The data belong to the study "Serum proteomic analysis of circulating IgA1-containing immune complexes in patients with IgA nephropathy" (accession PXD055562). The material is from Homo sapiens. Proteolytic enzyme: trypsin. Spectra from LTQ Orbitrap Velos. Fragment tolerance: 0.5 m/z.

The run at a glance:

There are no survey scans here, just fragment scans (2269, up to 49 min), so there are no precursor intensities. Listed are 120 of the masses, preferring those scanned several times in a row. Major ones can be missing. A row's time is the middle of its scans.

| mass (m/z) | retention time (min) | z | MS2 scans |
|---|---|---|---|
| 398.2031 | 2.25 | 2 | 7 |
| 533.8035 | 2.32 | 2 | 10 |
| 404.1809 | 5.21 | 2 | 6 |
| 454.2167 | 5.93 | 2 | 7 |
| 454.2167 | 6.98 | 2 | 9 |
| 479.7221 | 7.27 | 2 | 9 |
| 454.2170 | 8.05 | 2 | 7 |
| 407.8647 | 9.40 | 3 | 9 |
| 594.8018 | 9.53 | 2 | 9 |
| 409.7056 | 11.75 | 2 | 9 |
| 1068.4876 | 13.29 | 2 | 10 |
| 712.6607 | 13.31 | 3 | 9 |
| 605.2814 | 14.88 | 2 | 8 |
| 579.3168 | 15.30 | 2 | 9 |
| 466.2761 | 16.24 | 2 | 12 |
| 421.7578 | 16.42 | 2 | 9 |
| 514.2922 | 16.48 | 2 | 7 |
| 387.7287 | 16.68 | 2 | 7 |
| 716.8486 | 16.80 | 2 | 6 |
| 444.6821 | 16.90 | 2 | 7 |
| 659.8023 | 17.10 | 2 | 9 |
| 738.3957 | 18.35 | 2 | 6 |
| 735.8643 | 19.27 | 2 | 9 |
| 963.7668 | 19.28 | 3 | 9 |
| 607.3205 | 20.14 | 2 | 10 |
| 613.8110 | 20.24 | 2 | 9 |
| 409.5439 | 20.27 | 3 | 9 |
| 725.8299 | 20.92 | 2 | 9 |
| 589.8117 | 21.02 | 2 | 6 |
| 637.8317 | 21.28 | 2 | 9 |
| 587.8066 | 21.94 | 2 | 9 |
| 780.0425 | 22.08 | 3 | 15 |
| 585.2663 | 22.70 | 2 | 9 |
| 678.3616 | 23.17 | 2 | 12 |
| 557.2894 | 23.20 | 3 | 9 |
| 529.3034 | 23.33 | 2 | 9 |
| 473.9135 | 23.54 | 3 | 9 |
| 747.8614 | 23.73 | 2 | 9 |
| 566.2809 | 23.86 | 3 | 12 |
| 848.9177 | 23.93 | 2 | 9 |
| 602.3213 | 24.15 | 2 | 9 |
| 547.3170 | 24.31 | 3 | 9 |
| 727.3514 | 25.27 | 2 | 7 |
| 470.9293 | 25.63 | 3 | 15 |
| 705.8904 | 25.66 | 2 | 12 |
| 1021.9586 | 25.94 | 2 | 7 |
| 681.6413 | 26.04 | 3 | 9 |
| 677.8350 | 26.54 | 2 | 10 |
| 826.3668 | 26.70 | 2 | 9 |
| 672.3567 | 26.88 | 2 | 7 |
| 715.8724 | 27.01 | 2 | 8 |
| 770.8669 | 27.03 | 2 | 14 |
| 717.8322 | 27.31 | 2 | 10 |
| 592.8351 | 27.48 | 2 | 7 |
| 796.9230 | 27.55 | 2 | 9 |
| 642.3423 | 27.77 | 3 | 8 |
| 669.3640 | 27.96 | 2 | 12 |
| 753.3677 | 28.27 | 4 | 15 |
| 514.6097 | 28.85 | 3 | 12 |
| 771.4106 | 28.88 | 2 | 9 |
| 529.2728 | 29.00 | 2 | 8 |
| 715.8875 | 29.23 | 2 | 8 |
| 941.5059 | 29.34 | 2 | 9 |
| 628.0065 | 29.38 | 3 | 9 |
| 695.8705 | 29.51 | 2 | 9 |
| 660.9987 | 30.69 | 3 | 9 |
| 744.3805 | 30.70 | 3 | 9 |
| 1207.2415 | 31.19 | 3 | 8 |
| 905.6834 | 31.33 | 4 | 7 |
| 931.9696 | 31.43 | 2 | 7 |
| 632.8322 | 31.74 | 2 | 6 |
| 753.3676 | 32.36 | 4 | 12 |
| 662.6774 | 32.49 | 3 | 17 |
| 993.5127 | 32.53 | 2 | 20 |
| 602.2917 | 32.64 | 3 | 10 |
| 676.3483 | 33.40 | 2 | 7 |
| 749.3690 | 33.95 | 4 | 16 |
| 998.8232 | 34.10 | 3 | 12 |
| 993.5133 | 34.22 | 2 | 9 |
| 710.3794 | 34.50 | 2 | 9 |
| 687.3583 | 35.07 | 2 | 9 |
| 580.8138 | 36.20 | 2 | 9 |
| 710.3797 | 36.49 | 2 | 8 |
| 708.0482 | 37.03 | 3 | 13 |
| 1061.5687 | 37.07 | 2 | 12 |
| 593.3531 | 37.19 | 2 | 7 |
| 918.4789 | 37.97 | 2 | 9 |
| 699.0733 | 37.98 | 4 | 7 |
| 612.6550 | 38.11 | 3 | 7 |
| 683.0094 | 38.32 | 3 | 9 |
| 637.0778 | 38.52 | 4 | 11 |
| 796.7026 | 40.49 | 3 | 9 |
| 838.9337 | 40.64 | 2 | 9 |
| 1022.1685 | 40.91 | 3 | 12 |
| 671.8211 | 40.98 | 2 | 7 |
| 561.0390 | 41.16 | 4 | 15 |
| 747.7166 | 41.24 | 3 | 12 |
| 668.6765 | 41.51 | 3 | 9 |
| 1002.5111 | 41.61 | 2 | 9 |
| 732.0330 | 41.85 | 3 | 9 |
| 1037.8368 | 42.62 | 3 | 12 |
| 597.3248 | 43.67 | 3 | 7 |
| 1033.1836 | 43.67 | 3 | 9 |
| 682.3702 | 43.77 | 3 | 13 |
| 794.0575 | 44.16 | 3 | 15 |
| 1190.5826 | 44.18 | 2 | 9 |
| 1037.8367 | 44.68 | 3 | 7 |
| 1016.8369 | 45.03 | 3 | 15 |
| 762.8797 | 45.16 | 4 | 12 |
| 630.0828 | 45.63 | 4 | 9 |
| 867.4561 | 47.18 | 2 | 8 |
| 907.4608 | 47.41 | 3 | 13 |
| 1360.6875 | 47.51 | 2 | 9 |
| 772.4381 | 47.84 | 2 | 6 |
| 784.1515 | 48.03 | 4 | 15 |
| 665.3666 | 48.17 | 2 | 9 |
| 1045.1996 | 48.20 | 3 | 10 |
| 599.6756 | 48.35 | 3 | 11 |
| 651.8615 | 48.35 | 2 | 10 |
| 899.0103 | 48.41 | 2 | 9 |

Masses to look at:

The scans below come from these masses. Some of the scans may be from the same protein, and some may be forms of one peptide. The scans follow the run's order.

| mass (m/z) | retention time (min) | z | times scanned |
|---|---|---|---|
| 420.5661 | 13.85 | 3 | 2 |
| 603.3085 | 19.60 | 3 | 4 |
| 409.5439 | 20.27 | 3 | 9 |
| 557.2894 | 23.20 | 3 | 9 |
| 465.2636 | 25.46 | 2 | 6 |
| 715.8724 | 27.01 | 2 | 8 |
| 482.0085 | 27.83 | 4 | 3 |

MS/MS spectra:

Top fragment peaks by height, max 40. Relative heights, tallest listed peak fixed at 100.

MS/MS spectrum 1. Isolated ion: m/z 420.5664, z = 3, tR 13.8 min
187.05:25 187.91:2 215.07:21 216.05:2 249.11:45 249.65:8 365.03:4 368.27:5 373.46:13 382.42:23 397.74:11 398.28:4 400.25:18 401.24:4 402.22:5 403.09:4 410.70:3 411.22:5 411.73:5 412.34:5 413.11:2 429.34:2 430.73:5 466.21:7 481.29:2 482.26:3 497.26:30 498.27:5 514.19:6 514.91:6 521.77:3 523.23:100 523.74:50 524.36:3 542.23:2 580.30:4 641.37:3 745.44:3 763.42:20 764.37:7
Matched peaks:
400.25 → y3 +PQR
497.26 → y4 +P
249.11 → y4²⁺
397.74 → y7²⁺ +PSL
523.23 → y9²⁺ +NH
215.07 → b2 +TL
763.42 → b7
382.42 → b7²⁺
430.73 → b8²⁺ +P
373.46 → b7-H2O²⁺
187.05 → a2
401.24 → y3 M+1
498.27 → y4 M+1
764.37 → b7 M+1
Match: TLNHPSLPPQR (prob. 99%)
From: Immunoglobulin delta heavy chain (P0DOX3) (or a close relative)

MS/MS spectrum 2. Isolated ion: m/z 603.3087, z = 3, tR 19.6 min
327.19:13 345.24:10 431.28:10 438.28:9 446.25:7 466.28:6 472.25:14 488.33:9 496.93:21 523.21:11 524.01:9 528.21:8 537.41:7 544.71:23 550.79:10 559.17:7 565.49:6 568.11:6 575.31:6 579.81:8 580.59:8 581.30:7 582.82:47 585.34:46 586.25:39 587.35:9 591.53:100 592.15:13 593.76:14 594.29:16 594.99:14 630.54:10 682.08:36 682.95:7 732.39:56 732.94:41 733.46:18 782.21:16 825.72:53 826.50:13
Matched peaks:
466.28 → y8²⁺
523.21 → y9²⁺ +N
579.81 → y10²⁺ +L
630.54 → y11²⁺ +T
682.08 → y12²⁺ +C
732.39 → y13²⁺ +T
782.21 → y14²⁺ +V
825.72 → y15²⁺ +S
550.79 → y15³⁺
345.24 → b4
446.25 → b5 +T
327.19 → b4-H2O
Match: GTSVTCTLNHPSLPPQR (prob. 99%)
From: Immunoglobulin delta heavy chain (P0DOX3) (or a close relative)

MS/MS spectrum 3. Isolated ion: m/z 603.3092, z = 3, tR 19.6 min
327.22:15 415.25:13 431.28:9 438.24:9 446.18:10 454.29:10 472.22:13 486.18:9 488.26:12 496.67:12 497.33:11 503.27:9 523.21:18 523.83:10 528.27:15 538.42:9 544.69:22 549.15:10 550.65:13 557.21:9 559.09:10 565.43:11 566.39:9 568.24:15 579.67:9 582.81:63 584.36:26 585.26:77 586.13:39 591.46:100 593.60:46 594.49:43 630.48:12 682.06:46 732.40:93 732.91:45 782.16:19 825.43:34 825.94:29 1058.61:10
Same precursor as scan 2 and at about the same time. Shared peaks include scan 2's b5, y9²⁺, y10²⁺, y11²⁺, y12²⁺, y13²⁺, y14²⁺ and y15²⁺.
Matched peaks:
497.33 → y4
523.21 → y9²⁺
579.67 → y10²⁺ +L
630.48 → y11²⁺ +T
682.06 → y12²⁺ +C
732.40 → y13²⁺ +T
782.16 → y14²⁺ +V
825.43 → y15²⁺ +S
446.18 → b5
549.15 → b6 +C
327.22 → b4-H2O
Match: GTSVTCTLNHPSLPPQR (prob. 98%)
From: Immunoglobulin delta heavy chain (P0DOX3) (or a close relative)

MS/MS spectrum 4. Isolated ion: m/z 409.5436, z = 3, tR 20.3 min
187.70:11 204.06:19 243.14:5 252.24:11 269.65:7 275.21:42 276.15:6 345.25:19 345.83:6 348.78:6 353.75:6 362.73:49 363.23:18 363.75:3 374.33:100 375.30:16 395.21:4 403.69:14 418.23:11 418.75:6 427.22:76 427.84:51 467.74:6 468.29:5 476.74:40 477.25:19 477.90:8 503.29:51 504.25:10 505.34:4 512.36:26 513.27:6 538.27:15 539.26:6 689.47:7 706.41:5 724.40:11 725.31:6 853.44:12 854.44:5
Matched peaks:
204.06 → y2 +GK
275.21 → y3 +A
374.33 → y4 +V
187.70 → y4²⁺
503.29 → y5 +E
252.24 → y5²⁺
689.47 → y6 +W
345.25 → y6²⁺
538.27 → b5
269.65 → b5²⁺
724.40 → b6 +W
362.73 → b6²⁺
853.44 → b7 +E
427.22 → b7²⁺
476.74 → b8²⁺ +V
243.14 → y5-H2O²⁺
706.41 → b6-H2O
353.75 → b6-H2O²⁺
418.23 → b7-H2O²⁺
467.74 → b8-H2O²⁺
403.69 → parent-H2O³⁺
375.30 → y4 M+1
504.25 → y5 M+1
539.26 → b5 M+1
725.31 → b6 M+1
854.44 → b7 M+1
Match: DAHLTWEVAGK (prob. 99%)
From: Immunoglobulin delta heavy chain (P0DOX3) (or a close relative)

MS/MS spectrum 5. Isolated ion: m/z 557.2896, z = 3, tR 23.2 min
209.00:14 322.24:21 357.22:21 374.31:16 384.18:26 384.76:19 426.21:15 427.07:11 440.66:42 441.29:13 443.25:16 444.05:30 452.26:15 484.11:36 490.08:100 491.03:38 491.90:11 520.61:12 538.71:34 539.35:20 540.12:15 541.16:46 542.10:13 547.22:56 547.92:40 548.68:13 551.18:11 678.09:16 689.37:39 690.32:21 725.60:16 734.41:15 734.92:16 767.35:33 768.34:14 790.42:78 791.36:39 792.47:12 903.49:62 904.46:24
Matched peaks:
374.31 → y4
689.37 → y6 +WE
790.42 → y7 +T
903.49 → y8 +L
678.09 → y12²⁺
767.35 → b7
384.18 → b7²⁺
440.66 → b8²⁺ +L
357.22 → y4-NH3
443.25 → y8-H2O²⁺
426.21 → b4-H2O
452.26 → y8²⁺ or y12³⁺
490.08 → y13³⁺ or b13³⁺
690.32 → y6 M+1
768.34 → b7 M+1
791.36 → y7 M+1
904.46 → y8 M+1
Match: SDLKDAHLTWEVAGK (prob. 99%)
From: Immunoglobulin delta heavy chain (P0DOX3) (or a close relative)

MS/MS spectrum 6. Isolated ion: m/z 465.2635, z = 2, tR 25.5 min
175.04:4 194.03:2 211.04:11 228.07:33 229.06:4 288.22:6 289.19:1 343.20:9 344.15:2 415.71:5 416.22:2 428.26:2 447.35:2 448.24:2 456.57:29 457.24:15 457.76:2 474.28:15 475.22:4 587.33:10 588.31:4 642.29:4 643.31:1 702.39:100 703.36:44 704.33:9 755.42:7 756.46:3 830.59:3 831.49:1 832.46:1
Matched peaks:
175.04 → y1 +R
288.22 → y2 +L
474.28 → y3 +W
587.33 → y4 +L
702.39 → y5 +D
830.59 → y6 +Q
415.71 → y6²⁺
228.07 → b2 +VQ
343.20 → b3 +D
642.29 → b5 +LW
755.42 → b6 +L
457.24 → y3-NH3
211.04 → b2-NH3
428.26 → a4
456.57 → parent-H2O²⁺
475.22 → y3 M+1
588.31 → y4 M+1
643.31 → b5 M+1
703.36 → y5 M+1
756.46 → b6 M+1
831.49 → y6 M+1
Match: VQDLWLR (prob. 99%)
From: Immunoglobulin delta heavy chain (P0DOX3) (or a close relative)

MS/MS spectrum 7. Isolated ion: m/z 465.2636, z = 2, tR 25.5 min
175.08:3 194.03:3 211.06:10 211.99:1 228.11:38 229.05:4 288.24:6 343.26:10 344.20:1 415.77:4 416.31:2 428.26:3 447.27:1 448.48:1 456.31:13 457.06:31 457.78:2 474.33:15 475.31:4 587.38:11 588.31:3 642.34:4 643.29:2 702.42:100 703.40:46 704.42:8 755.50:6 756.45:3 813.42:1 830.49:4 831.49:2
The same precursor as scan 6 and at about the same time. Shared peaks include scan 6's b6, y1, y2, y3, y4, y5, y6 and y6²⁺.
Matched peaks:
175.08 → y1 +R
288.24 → y2 +L
474.33 → y3 +W
587.38 → y4 +L
702.42 → y5 +D
830.49 → y6 +Q
415.77 → y6²⁺
228.11 → b2 +VQ
343.26 → b3 +D
642.34 → b5 +LW
755.50 → b6 +L
813.42 → y6-NH3
211.06 → b2-NH3
428.26 → a4
475.31 → y3 M+1
588.31 → y4 M+1
643.29 → b5 M+1
703.40 → y5 M+1
756.45 → b6 M+1
831.49 → y6 M+1
Match: VQDLWLR (prob. 99%)
From: Immunoglobulin delta heavy chain (P0DOX3) (or a close relative)

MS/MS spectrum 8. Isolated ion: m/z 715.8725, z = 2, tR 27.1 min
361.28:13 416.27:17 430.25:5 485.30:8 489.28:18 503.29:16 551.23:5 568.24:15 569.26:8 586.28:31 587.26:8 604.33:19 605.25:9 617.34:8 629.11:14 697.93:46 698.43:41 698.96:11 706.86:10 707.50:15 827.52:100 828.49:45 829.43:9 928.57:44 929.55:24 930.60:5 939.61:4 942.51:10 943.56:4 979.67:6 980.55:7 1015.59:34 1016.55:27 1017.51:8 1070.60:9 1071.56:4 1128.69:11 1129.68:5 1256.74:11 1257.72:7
Matched peaks:
361.28 → y2 +WR
489.28 → y3 +Q
617.34 → y4 +Q
827.52 → y6 +PL
928.57 → y7 +T
1015.59 → y8 +S
1128.69 → y9 +L
1256.74 → y10 +Q
629.11 → y10²⁺
416.27 → b4
503.29 → b5 +S
604.33 → b6 +T
942.51 → b9 +PLQ
1070.60 → b10 +Q
485.30 → b5-H2O
586.28 → b6-H2O
706.86 → parent-H2O²⁺
587.26 → b6-H2O M+1
605.25 → b6 M+1
828.49 → y6 M+1
929.55 → y7 M+1
943.56 → b9 M+1
1016.55 → y8 M+1
1071.56 → b10 M+1
1129.68 → y9 M+1
1257.72 → y10 M+1
Match: SSQLSTPLQQWR (prob. 99%)
From: Immunoglobulin delta heavy chain (P0DOX3) (or a close relative)

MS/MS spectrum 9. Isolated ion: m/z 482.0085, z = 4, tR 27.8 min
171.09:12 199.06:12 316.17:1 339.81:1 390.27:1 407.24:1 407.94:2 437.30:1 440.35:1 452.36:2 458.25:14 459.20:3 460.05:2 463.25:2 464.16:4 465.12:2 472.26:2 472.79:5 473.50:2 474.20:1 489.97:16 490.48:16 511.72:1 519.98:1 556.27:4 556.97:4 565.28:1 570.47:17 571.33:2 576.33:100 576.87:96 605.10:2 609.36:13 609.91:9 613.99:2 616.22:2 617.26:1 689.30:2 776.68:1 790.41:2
Matched peaks:
689.30 → y6
556.27 → y10²⁺
489.97 → y13³⁺ +LKD
576.33 → y16³⁺ +GSD
609.36 → y17³⁺ +V
199.06 → b2 +VV
458.25 → b5 +GSD
570.47 → y16-H2O³⁺
609.91 → b12-H2O²⁺
171.09 → a2
459.20 → b5 M+1
Match: VVGSDLKDAHLTWEVAGK (prob. 99%)
From: Immunoglobulin delta heavy chain (P0DOX3) (or a close relative)

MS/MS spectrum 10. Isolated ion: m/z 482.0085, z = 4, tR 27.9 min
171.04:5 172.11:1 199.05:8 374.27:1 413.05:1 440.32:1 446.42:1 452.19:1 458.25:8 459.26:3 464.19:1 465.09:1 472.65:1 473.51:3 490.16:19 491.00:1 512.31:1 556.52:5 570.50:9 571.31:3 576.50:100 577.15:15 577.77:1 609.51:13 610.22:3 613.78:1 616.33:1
Same precursor as scan 9 and at about the same time. The peaks in common include scan 9's b2, b5, y10²⁺, y13³⁺, y16³⁺ and y17³⁺.
Matched peaks:
556.52 → y10²⁺
490.16 → y13³⁺ +LKD
576.50 → y16³⁺ +GSD
609.51 → y17³⁺ +V
199.05 → b2 +VV
458.25 → b5 +GSD
570.50 → y16-H2O³⁺
171.04 → a2
459.26 → b5 M+1
Match: VVGSDLKDAHLTWEVAGK (prob. 99%)
From: Immunoglobulin delta heavy chain (P0DOX3) (or a close relative)

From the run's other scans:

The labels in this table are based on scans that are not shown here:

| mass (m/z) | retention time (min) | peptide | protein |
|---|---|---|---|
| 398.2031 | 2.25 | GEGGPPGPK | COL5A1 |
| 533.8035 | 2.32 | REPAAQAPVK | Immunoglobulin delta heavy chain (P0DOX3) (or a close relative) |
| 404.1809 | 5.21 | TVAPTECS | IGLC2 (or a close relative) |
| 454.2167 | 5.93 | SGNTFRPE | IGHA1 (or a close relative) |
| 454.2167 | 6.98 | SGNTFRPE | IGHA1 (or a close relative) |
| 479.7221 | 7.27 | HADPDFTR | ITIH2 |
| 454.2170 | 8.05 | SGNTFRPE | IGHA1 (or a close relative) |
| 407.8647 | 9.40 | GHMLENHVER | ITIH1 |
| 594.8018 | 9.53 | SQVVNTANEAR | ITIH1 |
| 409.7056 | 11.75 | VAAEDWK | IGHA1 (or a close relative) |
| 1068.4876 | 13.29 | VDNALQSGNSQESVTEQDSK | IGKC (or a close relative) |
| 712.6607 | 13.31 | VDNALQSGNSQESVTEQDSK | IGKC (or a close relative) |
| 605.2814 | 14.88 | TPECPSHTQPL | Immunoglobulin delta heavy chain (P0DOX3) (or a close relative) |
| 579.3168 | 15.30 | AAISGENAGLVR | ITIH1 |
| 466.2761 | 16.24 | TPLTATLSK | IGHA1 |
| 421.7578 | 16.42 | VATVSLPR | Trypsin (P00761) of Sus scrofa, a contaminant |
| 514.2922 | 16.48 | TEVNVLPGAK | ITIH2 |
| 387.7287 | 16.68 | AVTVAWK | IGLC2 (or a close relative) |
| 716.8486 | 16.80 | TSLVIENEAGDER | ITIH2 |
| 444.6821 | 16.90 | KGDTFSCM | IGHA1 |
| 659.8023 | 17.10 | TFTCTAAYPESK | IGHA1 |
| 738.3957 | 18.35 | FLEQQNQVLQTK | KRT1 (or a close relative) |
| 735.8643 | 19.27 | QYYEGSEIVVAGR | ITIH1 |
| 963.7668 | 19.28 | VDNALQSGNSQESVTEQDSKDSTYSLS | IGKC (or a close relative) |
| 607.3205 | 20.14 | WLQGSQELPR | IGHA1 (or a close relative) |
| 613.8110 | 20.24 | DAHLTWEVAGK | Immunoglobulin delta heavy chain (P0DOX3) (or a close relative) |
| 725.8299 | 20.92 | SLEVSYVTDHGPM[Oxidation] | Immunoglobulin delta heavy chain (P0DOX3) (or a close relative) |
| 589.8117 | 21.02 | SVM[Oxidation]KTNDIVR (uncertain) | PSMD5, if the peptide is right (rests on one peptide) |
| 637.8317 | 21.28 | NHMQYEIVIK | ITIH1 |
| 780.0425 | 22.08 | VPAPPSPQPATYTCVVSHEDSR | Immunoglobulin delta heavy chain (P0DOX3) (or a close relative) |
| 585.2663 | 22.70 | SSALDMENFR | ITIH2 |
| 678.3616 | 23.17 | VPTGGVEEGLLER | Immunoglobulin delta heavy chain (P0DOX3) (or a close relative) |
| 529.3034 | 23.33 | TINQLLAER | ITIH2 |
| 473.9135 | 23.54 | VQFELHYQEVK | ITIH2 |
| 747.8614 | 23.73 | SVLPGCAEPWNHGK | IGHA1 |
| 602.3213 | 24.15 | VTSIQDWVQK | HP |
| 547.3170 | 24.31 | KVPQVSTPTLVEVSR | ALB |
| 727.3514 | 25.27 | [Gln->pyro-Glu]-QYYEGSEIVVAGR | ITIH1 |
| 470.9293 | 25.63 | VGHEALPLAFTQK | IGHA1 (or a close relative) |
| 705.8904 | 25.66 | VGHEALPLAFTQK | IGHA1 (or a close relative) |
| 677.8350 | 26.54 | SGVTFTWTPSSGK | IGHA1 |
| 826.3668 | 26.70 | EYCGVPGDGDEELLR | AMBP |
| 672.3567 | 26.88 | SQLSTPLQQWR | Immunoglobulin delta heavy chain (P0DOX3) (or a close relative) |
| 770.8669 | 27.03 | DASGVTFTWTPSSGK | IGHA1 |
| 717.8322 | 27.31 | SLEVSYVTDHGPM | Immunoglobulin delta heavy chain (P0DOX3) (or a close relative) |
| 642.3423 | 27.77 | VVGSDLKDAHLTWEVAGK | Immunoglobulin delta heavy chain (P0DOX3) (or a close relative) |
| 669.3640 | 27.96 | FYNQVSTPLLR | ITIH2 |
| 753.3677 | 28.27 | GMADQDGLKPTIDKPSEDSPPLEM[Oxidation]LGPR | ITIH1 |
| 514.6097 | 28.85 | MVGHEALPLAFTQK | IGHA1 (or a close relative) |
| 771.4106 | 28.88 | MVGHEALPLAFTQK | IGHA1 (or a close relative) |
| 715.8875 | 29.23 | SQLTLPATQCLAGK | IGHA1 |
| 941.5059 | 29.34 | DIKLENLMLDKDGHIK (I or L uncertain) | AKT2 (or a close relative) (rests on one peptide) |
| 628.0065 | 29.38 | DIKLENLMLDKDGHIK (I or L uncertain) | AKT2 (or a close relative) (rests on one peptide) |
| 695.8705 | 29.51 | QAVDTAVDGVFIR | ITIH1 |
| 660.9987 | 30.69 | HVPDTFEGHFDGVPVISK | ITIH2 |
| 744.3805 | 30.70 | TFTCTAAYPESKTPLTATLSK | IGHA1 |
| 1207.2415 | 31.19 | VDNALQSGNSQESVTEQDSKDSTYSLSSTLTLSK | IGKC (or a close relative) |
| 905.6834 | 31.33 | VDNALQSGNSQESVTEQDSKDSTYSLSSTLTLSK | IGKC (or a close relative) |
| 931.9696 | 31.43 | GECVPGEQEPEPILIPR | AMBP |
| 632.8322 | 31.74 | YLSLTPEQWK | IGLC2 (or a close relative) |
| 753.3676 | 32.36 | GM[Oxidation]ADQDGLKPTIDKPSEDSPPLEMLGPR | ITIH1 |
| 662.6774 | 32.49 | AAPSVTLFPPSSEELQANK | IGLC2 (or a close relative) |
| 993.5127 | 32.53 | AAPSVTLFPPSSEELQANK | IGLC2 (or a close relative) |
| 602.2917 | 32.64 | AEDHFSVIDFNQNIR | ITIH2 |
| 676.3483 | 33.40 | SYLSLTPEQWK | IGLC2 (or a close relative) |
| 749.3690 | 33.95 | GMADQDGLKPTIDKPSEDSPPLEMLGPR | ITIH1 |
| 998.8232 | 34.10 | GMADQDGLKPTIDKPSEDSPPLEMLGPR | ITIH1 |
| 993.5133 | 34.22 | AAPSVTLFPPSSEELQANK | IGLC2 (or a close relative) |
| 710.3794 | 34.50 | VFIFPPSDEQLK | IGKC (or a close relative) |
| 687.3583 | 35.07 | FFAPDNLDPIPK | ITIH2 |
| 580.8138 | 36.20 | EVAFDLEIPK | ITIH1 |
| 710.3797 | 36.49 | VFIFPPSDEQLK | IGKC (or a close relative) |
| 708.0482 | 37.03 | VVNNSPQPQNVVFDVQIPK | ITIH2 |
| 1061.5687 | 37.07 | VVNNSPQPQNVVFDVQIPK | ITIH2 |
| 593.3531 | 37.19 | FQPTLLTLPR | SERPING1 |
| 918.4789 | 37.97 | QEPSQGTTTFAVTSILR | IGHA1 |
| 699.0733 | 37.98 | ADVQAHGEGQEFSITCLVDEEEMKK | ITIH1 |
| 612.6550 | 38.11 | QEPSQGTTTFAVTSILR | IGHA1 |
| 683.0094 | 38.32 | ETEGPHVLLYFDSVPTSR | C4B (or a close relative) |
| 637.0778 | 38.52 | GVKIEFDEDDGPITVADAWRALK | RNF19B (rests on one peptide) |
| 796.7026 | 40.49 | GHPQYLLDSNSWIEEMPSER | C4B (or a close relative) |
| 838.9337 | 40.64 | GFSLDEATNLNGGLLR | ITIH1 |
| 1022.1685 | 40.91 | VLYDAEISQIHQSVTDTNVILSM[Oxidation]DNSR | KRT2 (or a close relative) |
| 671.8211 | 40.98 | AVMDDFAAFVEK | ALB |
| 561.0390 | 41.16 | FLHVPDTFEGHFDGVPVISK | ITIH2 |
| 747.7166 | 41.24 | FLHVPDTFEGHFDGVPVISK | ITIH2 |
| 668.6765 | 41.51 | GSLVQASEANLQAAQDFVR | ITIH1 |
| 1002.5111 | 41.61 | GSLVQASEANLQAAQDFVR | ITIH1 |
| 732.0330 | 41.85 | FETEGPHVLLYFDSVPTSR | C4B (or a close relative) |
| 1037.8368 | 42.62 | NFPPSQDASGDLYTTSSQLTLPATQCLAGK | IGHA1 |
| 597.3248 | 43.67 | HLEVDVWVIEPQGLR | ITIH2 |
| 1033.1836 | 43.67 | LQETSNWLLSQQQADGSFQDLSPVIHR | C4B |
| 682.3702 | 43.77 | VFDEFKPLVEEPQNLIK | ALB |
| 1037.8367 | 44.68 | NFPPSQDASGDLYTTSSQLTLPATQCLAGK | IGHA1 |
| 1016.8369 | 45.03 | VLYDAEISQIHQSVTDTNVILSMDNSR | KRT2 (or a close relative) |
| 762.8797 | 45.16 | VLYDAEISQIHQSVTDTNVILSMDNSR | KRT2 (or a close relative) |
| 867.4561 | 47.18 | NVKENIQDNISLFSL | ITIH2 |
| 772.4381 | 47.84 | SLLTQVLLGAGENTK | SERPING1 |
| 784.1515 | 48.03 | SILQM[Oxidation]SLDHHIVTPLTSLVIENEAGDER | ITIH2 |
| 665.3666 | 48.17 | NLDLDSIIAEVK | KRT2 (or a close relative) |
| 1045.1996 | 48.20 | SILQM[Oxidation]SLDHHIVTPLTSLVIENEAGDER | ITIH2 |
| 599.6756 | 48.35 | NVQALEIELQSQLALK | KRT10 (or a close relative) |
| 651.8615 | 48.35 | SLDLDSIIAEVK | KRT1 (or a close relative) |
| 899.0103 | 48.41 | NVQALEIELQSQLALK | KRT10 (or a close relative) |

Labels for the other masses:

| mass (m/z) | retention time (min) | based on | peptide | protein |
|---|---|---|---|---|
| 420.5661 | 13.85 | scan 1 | TLNHPSLPPQR | Immunoglobulin delta heavy chain (P0DOX3) (or a close relative) |
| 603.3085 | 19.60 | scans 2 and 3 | GTSVTCTLNHPSLPPQR | Immunoglobulin delta heavy chain (P0DOX3) (or a close relative) |
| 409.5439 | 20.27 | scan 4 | DAHLTWEVAGK | Immunoglobulin delta heavy chain (P0DOX3) (or a close relative) |
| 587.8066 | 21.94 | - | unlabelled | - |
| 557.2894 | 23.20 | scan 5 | SDLKDAHLTWEVAGK | Immunoglobulin delta heavy chain (P0DOX3) (or a close relative) |
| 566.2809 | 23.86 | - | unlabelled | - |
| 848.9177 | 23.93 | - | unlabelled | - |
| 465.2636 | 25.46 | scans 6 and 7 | VQDLWLR | Immunoglobulin delta heavy chain (P0DOX3) (or a close relative) |
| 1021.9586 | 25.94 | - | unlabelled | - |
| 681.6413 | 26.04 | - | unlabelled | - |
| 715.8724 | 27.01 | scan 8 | SSQLSTPLQQWR | Immunoglobulin delta heavy chain (P0DOX3) (or a close relative) |
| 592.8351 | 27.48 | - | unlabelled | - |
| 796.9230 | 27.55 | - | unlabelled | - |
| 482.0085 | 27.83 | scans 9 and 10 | VVGSDLKDAHLTWEVAGK | Immunoglobulin delta heavy chain (P0DOX3) (or a close relative) |
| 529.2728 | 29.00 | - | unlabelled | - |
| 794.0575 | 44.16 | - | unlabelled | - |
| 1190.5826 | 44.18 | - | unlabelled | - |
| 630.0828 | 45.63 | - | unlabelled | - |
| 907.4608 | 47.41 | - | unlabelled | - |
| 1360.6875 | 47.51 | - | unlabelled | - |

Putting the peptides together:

- Scans 1, 2, 3, 4, 5, 6, 7, 8, 9 and 10: 7 peptides of Immunoglobulin delta heavy chain (P0DOX3). These scans cover residues 196-207, 306-312, 321-338 and 373-389 of its 512 residues. Each could also come from a close relative.